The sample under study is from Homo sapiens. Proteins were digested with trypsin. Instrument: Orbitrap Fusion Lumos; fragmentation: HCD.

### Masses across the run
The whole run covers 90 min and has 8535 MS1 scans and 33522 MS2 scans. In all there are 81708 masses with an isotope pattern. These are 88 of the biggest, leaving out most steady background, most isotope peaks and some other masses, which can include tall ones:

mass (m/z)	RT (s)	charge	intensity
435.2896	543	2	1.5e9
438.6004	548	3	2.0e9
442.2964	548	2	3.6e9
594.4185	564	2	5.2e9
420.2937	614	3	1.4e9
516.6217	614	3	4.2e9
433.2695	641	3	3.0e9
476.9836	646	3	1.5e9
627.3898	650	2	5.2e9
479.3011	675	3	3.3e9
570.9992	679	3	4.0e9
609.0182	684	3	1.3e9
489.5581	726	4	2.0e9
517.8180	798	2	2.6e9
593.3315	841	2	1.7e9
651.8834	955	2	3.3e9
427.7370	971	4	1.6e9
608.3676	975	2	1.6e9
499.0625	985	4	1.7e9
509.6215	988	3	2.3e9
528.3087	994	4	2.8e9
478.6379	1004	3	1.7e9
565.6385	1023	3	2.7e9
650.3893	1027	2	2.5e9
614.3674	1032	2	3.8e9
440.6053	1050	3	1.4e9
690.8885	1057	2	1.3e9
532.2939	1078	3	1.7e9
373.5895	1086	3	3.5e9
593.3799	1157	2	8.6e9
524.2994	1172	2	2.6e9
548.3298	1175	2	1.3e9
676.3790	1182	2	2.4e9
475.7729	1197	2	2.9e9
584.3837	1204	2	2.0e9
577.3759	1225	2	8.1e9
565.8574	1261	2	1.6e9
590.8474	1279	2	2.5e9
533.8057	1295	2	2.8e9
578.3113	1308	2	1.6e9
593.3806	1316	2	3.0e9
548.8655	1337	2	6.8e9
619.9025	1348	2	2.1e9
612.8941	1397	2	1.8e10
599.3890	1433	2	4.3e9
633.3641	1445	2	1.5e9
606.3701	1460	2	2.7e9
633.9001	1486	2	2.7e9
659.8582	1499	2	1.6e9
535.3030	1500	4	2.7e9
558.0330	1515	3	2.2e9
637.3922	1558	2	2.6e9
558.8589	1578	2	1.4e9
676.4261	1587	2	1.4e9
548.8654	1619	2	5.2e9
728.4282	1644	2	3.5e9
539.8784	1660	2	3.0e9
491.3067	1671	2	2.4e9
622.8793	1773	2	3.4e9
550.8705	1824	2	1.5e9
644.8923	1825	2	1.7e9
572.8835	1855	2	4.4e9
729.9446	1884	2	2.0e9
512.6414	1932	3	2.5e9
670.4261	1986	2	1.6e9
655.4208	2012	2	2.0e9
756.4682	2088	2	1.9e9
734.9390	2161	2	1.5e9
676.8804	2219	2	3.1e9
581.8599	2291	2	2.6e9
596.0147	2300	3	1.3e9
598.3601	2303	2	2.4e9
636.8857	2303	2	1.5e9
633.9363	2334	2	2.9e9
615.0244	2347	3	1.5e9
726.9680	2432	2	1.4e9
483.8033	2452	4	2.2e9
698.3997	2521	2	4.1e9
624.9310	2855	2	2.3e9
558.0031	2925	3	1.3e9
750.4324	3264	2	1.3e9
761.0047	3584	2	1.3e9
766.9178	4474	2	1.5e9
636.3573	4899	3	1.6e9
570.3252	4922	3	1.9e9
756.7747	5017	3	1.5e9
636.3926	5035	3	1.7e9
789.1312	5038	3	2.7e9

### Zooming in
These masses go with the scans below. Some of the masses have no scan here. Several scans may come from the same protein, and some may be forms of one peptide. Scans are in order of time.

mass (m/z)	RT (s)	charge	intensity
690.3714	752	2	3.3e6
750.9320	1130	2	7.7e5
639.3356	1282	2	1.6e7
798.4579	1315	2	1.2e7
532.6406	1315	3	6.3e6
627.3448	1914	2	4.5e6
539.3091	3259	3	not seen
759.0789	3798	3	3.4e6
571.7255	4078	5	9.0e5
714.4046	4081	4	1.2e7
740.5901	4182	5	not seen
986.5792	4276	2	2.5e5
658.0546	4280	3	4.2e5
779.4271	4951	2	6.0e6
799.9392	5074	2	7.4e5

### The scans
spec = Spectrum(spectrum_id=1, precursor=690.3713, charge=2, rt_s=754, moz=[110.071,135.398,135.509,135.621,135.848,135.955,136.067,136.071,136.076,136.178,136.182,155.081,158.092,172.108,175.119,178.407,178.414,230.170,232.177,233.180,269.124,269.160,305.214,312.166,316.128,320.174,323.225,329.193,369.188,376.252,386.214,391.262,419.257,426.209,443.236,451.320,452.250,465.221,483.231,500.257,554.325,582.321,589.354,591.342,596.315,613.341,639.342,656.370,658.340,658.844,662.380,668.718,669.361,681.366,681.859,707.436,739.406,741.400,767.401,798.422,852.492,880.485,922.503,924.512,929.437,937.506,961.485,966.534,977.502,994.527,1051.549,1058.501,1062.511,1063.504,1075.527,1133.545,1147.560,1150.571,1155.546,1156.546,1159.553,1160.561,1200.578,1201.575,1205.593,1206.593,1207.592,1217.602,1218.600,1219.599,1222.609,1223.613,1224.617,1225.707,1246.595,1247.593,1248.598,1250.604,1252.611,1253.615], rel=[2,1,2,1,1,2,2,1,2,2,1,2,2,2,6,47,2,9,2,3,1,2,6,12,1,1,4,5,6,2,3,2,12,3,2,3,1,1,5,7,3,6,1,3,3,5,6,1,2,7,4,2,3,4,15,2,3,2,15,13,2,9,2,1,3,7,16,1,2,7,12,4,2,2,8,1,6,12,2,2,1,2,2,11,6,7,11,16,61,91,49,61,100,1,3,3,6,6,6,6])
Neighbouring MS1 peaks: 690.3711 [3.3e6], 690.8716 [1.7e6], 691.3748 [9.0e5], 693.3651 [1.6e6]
Best match: [TMTpro]-NYGQLGGGPGR - 99%
From: Sterol regulatory element-binding protein cleavage-activating protein (SCAP, Q12770)
Peak identities:
  175.12 y1
  329.19 y3
  386.21 y4
  443.24 y5
  500.26 y6
  613.34 y7
  741.40 y8
  798.42 y9
  961.49 y10
  419.26 b1
  582.32 b2
  639.34 b3
  767.40 b4
  880.49 b5
  937.51 b6
  994.53 b7
  1051.55 b8
  158.09 y1-NH3
  312.17 y3-NH3
  369.19 y4-NH3
  426.21 y5-NH3
  483.23 y6-NH3
  596.32 y7-NH3
  977.50 b7-NH3
  391.26 a1
  554.33 a2
  739.41 a4
  852.49 a5
  966.53 a7
  681.37 p-H2O²⁺
  681.86 p-NH3²⁺
  269.12 internal GGGP
  136.08 imm Y
  305.21 tag ion

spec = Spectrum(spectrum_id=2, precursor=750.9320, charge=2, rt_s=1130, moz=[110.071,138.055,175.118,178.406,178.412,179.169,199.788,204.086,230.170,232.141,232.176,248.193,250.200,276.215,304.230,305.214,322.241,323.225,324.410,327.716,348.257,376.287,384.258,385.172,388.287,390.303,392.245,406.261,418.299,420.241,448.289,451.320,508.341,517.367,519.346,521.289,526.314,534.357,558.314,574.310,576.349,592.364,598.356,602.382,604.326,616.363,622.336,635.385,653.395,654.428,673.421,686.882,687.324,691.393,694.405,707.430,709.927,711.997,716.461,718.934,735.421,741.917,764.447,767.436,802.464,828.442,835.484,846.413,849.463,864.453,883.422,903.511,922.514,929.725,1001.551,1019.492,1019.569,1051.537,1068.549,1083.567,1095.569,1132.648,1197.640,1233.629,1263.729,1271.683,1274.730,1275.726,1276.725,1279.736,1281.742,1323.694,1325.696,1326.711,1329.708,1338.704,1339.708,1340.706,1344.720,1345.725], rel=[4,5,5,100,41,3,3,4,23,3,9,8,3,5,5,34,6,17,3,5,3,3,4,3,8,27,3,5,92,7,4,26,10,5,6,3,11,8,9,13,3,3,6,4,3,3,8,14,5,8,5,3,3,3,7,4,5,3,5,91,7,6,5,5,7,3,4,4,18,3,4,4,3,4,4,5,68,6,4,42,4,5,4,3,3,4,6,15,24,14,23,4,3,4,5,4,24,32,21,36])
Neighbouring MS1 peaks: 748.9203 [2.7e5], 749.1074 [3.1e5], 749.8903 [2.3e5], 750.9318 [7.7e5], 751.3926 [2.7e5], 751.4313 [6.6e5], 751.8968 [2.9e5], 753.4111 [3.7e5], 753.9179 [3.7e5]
Best match: [TMTpro]-LPSAETM[Oxidation]K[TMTpro] - 98%
From: Transmembrane protein 94 (TMEM94, Q12767)
Peak identities:
  451.32 y1
  598.36 y2
  828.44 y4
  1083.57 y7
  418.30 b1
  602.38 b3
  673.42 b4
  802.46 b5
  903.51 b6
  534.36 y2-CH4SO
  764.45 y4-CH4SO
  835.48 y5-CH4SO
  922.51 y6-CH4SO
  1019.57 y7-CH4SO
  390.30 a1
  718.93 p-CH4SO²⁺
  305.21 tag ion

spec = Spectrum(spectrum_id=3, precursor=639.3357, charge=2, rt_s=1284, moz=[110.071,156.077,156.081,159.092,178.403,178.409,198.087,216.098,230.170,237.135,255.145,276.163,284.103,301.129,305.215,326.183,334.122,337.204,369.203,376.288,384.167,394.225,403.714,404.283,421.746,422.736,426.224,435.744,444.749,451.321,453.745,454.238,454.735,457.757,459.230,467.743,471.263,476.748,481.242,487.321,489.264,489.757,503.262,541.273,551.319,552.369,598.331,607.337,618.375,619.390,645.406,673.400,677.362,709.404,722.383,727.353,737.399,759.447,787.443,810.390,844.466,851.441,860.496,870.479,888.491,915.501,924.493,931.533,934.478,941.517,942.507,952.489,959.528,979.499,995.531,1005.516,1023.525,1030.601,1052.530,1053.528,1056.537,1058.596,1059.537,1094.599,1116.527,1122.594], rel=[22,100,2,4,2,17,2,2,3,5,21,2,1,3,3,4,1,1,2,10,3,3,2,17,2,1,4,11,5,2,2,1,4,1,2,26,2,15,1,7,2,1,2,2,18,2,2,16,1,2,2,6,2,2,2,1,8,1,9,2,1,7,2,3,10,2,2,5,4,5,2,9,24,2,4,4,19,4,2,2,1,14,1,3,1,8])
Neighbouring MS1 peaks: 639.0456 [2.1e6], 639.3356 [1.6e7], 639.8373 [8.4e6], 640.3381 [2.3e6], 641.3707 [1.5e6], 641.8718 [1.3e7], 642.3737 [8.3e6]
Best match: [TMTpro]-VM[Oxidation]WNTAVH - 99%
From: Glutathione reductase, mitochondrial (GSR, P00390)
Peak identities:
  156.08 y1
  255.15 y2
  326.18 y3
  541.27 y5
  727.35 y6
  404.28 b1
  551.32 b2
  737.40 b3
  851.44 b4
  952.49 b5
  1023.53 b6
  1122.59 b7
  237.14 y2-H2O
  810.39 y7-CH4SO
  487.32 b2-CH4SO
  673.40 b3-CH4SO
  787.44 b4-CH4SO
  888.49 b5-CH4SO
  934.48 b5-H2O
  959.53 b6-CH4SO
  1005.52 b6-H2O
  1058.60 b7-CH4SO
  376.29 a1
  709.40 a3
  924.49 a5
  995.53 a6
  1094.60 a7
  607.34 p-CH4SO²⁺
  198.09 internal NT-H2O
  216.10 internal NT
  301.13 internal WN
  334.12 internal M[Oxidation]W
  110.07 imm H
  159.09 imm W
  305.22 tag ion

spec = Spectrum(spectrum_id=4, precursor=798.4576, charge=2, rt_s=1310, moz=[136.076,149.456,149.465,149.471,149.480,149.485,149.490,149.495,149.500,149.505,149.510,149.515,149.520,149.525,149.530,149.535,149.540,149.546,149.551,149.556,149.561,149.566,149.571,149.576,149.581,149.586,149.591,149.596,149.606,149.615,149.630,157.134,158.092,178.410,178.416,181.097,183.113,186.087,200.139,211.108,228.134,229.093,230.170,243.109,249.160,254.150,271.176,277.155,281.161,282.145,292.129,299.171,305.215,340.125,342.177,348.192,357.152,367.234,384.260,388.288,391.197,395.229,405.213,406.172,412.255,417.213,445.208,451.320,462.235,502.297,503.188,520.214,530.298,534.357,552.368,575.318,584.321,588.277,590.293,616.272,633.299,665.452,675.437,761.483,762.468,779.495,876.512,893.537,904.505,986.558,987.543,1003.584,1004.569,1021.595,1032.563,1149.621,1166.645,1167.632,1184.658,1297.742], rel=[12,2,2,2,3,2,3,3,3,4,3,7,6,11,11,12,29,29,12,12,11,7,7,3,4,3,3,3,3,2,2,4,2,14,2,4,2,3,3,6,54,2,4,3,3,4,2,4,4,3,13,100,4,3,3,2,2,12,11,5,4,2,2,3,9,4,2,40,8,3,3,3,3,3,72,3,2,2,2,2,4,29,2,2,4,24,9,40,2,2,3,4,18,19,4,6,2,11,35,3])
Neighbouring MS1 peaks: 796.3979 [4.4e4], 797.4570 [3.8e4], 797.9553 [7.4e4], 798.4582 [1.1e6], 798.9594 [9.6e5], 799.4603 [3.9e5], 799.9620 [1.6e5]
Best match: LNAIYQNNLTK[TMTpro] - 99%
From: Glutathione reductase, mitochondrial (GSR, P00390)
Peak identities:
  451.32 y1
  552.37 y2
  665.45 y3
  779.50 y4
  893.54 y5
  1021.60 y6
  1184.66 y7
  1297.74 y8
  228.13 b2
  299.17 b3
  412.26 b4
  575.32 b5
  534.36 y2-H2O
  761.48 y4-H2O
  762.47 y4-NH3
  876.51 y5-NH3
  1003.58 y6-H2O
  1004.57 y6-NH3
  502.30 y6-H2O²⁺
  1166.65 y7-H2O
  1167.63 y7-NH3
  584.32 y7-NH3²⁺
  211.11 b2-NH3
  281.16 b3-H2O
  282.15 b3-NH3
  395.23 b4-NH3
  200.14 a2
  271.18 a3
  384.26 a4
  158.09 internal NA-CO
  186.09 internal NA
  229.09 internal NN
  243.11 internal QN
  249.16 internal IY-CO
  277.16 internal IY
  292.13 internal YQ
  342.18 internal NNL
  348.19 internal AIY
  357.15 internal QNN
  405.21 internal IYQ
  406.17 internal YQN
  462.24 internal NAIY
  520.21 internal YQNN
  136.08 imm Y
  305.22 tag ion

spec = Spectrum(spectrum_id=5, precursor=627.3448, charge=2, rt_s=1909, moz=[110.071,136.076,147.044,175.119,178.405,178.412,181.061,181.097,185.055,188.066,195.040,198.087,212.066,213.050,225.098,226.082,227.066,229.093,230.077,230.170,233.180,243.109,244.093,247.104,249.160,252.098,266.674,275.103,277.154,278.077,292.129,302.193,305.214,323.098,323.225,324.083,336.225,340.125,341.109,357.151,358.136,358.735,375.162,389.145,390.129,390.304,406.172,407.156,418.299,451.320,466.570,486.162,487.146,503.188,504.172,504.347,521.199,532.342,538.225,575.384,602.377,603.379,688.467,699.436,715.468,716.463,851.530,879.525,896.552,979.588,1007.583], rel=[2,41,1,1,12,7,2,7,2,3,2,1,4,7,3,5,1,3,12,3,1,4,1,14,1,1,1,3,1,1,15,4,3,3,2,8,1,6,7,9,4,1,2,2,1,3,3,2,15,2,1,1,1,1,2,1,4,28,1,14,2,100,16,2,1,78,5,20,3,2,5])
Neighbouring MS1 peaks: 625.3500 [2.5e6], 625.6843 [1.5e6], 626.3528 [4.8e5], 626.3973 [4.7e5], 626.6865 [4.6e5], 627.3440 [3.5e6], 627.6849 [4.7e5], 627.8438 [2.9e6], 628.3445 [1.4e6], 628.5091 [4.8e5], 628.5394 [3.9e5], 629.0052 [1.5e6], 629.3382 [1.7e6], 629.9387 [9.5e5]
Best match: [TMTpro]-LNAIYQNN - 99%
From: Glutathione reductase, mitochondrial (GSR, P00390)
Peak identities:
  247.10 y2
  375.16 y3
  538.23 y4
  418.30 b1
  532.34 b2
  603.38 b3
  716.46 b4
  879.53 b5
  1007.58 b6
  229.09 y2-H2O
  230.08 y2-NH3
  357.15 y3-H2O
  358.14 y3-NH3
  521.20 y4-NH3
  699.44 b4-NH3
  390.30 a1
  504.35 a2
  575.38 a3
  688.47 a4
  851.53 a5
  979.59 a6
  243.11 internal QN
  249.16 internal IY-CO
  277.15 internal IY
  292.13 internal YQ
  406.17 internal YQN
  136.08 imm Y
  305.21 tag ion

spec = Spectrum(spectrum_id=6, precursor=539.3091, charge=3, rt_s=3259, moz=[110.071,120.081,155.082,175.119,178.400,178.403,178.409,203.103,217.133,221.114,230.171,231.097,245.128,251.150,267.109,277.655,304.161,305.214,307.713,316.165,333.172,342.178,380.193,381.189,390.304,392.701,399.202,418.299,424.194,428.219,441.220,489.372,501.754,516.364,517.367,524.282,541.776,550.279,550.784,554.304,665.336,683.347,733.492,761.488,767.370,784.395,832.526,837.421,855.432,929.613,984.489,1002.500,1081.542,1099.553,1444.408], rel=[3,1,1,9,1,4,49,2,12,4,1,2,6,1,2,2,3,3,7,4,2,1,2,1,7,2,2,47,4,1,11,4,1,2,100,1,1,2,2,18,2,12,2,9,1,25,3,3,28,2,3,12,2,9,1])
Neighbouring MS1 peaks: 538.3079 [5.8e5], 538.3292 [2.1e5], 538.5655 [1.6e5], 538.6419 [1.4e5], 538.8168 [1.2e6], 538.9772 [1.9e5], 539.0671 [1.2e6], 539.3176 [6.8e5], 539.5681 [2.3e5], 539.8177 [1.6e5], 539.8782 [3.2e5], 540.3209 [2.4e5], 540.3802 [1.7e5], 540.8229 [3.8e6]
Best match: [TMTpro]-LVPFATELHER - 99%
From: Apolipoprotein A-IV (APOA4, P06727)
Peak identities:
  175.12 y1
  304.16 y2
  441.22 y3
  221.11 y3²⁺
  554.30 y4
  277.66 y4²⁺
  683.35 y5
  342.18 y5²⁺
  784.40 y6
  392.70 y6²⁺
  855.43 y7
  428.22 y7²⁺
  1002.50 y8
  501.75 y8²⁺
  1099.55 y9
  550.28 y9²⁺
  418.30 b1
  517.37 b2
  761.49 b4
  832.53 b5
  424.19 y3-NH3
  665.34 y5-H2O
  333.17 y5-H2O²⁺
  767.37 y6-NH3
  837.42 y7-H2O
  984.49 y8-H2O
  1081.54 y9-H2O
  390.30 a1
  489.37 a2
  733.49 a4
  203.10 internal TE-CO
  217.13 internal PF-CO
  231.10 internal TE
  245.13 internal PF
  251.15 internal LH
  267.11 internal HE
  316.17 internal PFA
  380.19 internal ELH
  110.07 imm H
  120.08 imm F
  305.21 tag ion
  550.78 y9²⁺ 13C

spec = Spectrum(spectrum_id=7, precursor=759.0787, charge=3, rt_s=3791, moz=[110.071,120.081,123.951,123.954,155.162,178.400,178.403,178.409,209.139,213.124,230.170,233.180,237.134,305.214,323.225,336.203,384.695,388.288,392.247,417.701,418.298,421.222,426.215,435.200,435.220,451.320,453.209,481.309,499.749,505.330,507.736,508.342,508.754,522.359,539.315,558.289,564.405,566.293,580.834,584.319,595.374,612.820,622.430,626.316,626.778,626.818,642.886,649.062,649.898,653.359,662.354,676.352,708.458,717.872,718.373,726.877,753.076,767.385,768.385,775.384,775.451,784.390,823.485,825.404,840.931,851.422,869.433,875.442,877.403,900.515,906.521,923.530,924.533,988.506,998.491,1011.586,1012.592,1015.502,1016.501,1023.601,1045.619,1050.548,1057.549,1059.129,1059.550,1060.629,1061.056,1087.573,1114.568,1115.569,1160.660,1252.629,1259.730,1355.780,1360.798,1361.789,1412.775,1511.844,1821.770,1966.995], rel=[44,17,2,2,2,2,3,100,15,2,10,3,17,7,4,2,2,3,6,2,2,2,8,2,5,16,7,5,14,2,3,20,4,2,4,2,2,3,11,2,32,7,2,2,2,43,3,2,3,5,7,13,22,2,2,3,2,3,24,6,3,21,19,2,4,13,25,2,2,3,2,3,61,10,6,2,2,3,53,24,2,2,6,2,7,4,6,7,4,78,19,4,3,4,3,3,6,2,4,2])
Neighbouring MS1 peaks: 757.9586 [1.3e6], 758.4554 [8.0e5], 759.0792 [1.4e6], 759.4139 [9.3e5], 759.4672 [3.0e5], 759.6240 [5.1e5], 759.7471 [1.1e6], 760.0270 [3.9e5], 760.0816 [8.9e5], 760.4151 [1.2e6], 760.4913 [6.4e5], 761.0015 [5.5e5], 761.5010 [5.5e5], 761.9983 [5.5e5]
Best match: [TMTpro]-SFNDTFVHVTDLSGK[TMTpro] - 99%
From: Small ribosomal subunit protein uS11 (RPS14, P62263)
Peak identities:
  451.32 y1
  508.34 y2
  595.37 y3
  708.46 y4
  823.49 y5
  924.53 y6
  1023.60 y7
  1160.66 y8
  580.83 y8²⁺
  1259.73 y9
  392.25 b1
  539.32 b2
  653.36 b3
  768.39 b4
  869.43 b5
  1016.50 b6
  1115.57 b7
  1252.63 b8
  626.82 b8²⁺
  676.35 b9²⁺
  726.88 b10²⁺
  784.39 b11²⁺
  840.93 b12²⁺
  906.52 y6-H2O
  851.42 b5-H2O
  998.49 b6-H2O
  717.87 b10-H2O²⁺
  775.38 b11-H2O²⁺
  875.44 b13-H2O²⁺
  988.51 a6
  1087.57 a7
  753.08 p-H2O³⁺
  209.14 internal VH-CO
  237.13 internal VH
  336.20 internal VHV
  453.21 internal HVTD
  110.07 imm H
  120.08 imm F
  305.21 tag ion
  718.37 b10-H2O²⁺ 13C

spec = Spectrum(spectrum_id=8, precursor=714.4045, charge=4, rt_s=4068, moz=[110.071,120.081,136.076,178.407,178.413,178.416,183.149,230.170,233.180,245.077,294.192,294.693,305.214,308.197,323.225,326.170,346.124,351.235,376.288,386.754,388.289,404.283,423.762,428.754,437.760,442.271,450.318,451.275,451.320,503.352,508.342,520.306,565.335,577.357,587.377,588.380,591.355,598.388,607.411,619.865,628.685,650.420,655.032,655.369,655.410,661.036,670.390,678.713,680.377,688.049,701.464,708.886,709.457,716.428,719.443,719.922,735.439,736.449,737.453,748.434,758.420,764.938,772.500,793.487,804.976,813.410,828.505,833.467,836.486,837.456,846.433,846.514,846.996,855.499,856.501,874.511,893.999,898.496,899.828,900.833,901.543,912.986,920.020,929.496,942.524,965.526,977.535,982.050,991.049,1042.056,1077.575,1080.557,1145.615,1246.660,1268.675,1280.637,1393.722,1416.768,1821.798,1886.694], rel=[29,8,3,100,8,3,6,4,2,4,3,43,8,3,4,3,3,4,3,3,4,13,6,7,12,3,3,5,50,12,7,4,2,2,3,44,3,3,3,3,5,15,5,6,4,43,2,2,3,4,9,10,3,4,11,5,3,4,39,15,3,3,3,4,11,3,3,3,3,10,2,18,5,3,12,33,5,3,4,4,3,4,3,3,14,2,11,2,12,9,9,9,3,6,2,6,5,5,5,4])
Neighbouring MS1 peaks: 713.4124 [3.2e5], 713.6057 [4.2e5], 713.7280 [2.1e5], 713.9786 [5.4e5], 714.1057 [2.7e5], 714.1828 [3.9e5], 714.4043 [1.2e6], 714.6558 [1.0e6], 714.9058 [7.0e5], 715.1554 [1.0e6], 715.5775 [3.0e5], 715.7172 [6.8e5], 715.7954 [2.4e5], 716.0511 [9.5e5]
Best match: [TMTpro]-VVFSHPPIGTVGLTEDEAIHK[TMTpro] - 99%
From: Glutathione reductase, mitochondrial (GSR, P00390)
Peak identities:
  451.32 y1
  588.38 y2
  294.69 y2²⁺
  701.46 y3
  351.24 y3²⁺
  772.50 y4
  386.75 y4²⁺
  901.54 y5
  451.28 y5²⁺
  1145.62 y7
  1246.66 y8
  680.38 y9²⁺
  1416.77 y10
  708.89 y10²⁺
  758.42 y11²⁺
  837.46 y13²⁺
  894.00 y14²⁺
  942.52 y15²⁺
  628.69 y15³⁺
  991.05 y16²⁺
  661.04 y16³⁺
  404.28 b1
  503.35 b2
  650.42 b3
  737.45 b4
  874.51 b5
  437.76 b5²⁺
  591.36 b8²⁺
  619.87 b9²⁺
  670.39 b10²⁺
  719.92 b11²⁺
  748.43 b12²⁺
  804.98 b13²⁺
  855.50 b14²⁺
  920.02 b15²⁺
  977.54 b16²⁺
  1042.06 b17²⁺
  1077.58 b18²⁺
  442.27 y5-H2O²⁺
  982.05 y16-H2O²⁺
  719.44 b4-H2O
  856.50 b5-H2O
  428.75 b5-H2O²⁺
  376.29 a1
  709.46 a4
  846.51 a5
  245.08 internal ED
  308.20 internal PPI
  346.12 internal TED
  565.34 internal PPIGTV
  110.07 imm H
  120.08 imm F
  305.21 tag ion

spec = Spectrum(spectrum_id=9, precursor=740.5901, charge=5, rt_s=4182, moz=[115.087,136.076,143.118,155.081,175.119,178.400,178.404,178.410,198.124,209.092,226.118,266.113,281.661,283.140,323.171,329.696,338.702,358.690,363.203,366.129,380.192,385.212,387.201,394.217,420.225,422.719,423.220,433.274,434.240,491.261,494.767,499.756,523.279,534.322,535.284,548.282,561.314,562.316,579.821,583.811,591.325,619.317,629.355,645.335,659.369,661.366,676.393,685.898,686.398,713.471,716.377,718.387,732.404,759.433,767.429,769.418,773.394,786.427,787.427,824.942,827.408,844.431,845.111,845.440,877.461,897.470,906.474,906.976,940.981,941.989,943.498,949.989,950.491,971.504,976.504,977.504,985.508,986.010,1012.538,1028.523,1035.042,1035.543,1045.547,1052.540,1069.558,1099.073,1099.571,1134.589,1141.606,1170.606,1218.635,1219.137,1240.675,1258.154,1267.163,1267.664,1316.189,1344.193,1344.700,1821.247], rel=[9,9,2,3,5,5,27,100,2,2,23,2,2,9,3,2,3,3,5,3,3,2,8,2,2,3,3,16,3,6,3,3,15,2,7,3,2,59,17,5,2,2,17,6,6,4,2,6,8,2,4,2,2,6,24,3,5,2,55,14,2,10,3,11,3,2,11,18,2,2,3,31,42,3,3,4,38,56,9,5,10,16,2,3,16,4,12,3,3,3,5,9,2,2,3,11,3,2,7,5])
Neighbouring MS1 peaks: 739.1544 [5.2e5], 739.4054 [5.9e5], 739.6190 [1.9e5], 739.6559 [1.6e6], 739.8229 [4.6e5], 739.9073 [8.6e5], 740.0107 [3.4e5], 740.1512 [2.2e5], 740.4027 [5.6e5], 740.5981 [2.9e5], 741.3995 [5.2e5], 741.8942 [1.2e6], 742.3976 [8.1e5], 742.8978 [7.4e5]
Best match: [TMTpro]-QEPQPQGPPPAAGAVASYDYLVIGGGSGGLASARR - 99%
From: Glutathione reductase, mitochondrial (GSR, P00390)
Peak identities:
  175.12 y1
  494.77 y11²⁺
  1045.55 y12
  523.28 y12²⁺
  579.82 y13²⁺
  629.36 y14²⁺
  685.90 y15²⁺
  767.43 y16²⁺
  824.94 y17²⁺
  906.47 y18²⁺
  949.99 y19²⁺
  985.51 y20²⁺
  1035.04 y21²⁺
  1099.07 y23²⁺
  1134.59 y24²⁺
  1218.64 y26²⁺
  1267.16 y27²⁺
  845.11 y27³⁺
  877.46 y28³⁺
  1344.19 y29²⁺
  971.50 y31³⁺
  433.27 b1
  562.32 b2
  659.37 b3
  787.43 b4
  1012.54 b6
  1069.56 b7
  1028.52 y12-NH3
  1141.61 y13-NH3
  1240.68 y14-NH3
  897.47 y18-H2O²⁺
  940.98 y19-H2O²⁺
  976.50 y20-H2O²⁺
  1258.15 y27-H2O²⁺
  769.42 b4-H2O
  1052.54 b7-NH3
  534.32 a2
  759.43 a4
  155.08 internal GP
  198.12 internal PQ-CO
  226.12 internal PQ
  283.14 internal PQG
  323.17 internal PQP
  363.20 internal PPPA
  366.13 internal SYD
  380.19 internal PQGP
  434.24 internal PPPAA
  491.26 internal PPPAAG
  136.08 imm Y
  686.40 y15²⁺ 13C
  906.98 y18²⁺ 13C
  950.49 y19²⁺ 13C
  986.01 y20²⁺ 13C
  1035.54 y21²⁺ 13C
  1219.14 y26²⁺ 13C
  1344.70 y29²⁺ 13C

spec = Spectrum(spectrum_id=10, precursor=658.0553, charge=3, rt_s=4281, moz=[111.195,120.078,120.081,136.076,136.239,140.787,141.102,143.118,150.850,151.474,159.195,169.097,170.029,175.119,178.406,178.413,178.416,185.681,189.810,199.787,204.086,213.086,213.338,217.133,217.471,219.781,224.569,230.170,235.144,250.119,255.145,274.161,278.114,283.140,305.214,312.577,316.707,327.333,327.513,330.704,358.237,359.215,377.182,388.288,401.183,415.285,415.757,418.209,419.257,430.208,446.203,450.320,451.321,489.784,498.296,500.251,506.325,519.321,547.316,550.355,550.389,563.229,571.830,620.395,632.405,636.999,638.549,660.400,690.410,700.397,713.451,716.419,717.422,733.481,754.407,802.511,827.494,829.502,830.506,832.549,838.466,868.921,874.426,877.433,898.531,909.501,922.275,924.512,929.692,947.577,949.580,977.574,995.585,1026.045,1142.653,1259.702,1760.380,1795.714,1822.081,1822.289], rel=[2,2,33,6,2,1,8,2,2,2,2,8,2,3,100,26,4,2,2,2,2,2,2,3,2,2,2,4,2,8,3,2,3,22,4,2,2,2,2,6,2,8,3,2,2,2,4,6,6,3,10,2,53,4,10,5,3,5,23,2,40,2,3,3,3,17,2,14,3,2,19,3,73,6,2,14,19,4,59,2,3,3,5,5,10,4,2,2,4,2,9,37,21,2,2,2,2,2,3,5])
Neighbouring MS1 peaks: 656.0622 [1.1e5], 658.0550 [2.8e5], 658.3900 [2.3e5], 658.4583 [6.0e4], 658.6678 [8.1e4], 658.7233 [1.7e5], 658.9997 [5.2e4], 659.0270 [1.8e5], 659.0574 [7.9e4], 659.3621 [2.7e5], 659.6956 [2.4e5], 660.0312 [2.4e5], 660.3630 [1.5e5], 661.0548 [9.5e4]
Best match: [TMTpro]-NQIGIFPANYVK[TMTpro] - 99%
From: SH3 domain-containing protein 19 (SH3D19, Q5HYK7)
Peak identities:
  451.32 y1
  550.39 y2
  713.45 y3
  827.49 y4
  898.53 y5
  995.59 y6
  498.30 y6²⁺
  1142.65 y7
  571.83 y7²⁺
  419.26 b1
  547.32 b2
  660.40 b3
  717.42 b4
  830.51 b5
  977.57 b6
  1259.70 b9
  489.78 y6-NH3²⁺
  700.40 b4-NH3
  519.32 a2
  632.41 a3
  802.51 a5
  949.58 a6
  141.10 internal PA-CO
  169.10 internal PA
  250.12 internal NY-CO
  278.11 internal NY
  283.14 internal PAN
  377.18 internal NYV
  430.21 internal FPAN
  446.20 internal PANY
  120.08 imm F
  136.08 imm Y
  305.21 tag ion

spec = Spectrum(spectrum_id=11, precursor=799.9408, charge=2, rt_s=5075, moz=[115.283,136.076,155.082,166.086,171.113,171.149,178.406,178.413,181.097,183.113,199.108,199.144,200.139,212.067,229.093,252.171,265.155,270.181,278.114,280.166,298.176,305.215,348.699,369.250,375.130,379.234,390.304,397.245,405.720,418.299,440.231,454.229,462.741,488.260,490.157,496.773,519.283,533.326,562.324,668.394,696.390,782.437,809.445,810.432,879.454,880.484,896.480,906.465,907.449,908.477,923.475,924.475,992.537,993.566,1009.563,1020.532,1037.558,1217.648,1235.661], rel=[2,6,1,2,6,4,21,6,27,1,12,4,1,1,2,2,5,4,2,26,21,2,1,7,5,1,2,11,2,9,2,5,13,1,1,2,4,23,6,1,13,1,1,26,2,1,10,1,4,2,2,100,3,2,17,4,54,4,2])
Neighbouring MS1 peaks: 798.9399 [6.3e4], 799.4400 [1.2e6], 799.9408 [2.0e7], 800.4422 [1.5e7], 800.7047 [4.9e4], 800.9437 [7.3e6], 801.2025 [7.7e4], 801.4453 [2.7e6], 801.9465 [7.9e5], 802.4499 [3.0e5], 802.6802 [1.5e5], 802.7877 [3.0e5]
Best match: [TMTpro]-LDYNNIPTVVF - 99%
From: Glutathione reductase, mitochondrial (GSR, P00390)
Peak identities:
  166.09 y1
  265.16 y2
  562.32 y5
  418.30 b1
  533.33 b2
  696.39 b3
  810.43 b4
  924.48 b5
  1037.56 b6
  1235.66 b8
  906.47 b5-H2O
  907.45 b5-NH3
  1020.53 b6-NH3
  1217.65 b8-H2O
  390.30 a1
  668.39 a3
  782.44 a4
  896.48 a5
  1009.56 a6
  171.11 internal PT-CO
  171.15 internal VV-CO
  181.10 internal PT-H2O
  199.11 internal PT
  199.14 internal VV
  229.09 internal NN
  278.11 internal YN
  280.17 internal PTV-H2O
  298.18 internal PTV
  397.25 internal PTVV
  136.08 imm Y
  305.22 tag ion

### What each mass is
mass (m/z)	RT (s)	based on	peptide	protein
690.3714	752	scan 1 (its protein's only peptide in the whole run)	[TMTpro]-NYGQLGGGPGR	SCAP (rests on one peptide)
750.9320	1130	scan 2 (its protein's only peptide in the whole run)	[TMTpro]-LPSAETM[Oxidation]K[TMTpro]	TMEM94 (rests on one peptide)
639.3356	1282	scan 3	[TMTpro]-VM[Oxidation]WNTAVH	GSR
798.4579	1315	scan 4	LNAIYQNNLTK[TMTpro]	GSR
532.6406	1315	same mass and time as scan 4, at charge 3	LNAIYQNNLTK[TMTpro]	GSR
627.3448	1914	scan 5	[TMTpro]-LNAIYQNN	GSR
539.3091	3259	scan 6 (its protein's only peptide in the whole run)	[TMTpro]-LVPFATELHER	APOA4 (rests on one peptide)
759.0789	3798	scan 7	[TMTpro]-SFNDTFVHVTDLSGK[TMTpro]	RPS14
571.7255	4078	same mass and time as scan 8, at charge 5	[TMTpro]-VVFSHPPIGTVGLTEDEAIHK[TMTpro]	GSR
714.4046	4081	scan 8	[TMTpro]-VVFSHPPIGTVGLTEDEAIHK[TMTpro]	GSR
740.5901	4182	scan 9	[TMTpro]-QEPQPQGPPPAAGAVASYDYLVIGGGSGGLASARR	GSR
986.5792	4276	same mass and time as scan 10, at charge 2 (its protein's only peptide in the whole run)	[TMTpro]-NQIGIFPANYVK[TMTpro]	SH3D19 (rests on one peptide)
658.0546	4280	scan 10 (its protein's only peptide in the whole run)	[TMTpro]-NQIGIFPANYVK[TMTpro]	SH3D19 (rests on one peptide)
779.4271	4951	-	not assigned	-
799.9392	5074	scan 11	[TMTpro]-LDYNNIPTVVF	GSR

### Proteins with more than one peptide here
- Scans 3, 4, 5, 8, 9 and 11: 6 peptides of Glutathione reductase, mitochondrial (GSR, P00390). These scans cover residues 48-82, 112-119, 154-164 and 406-434 of its 522 residues.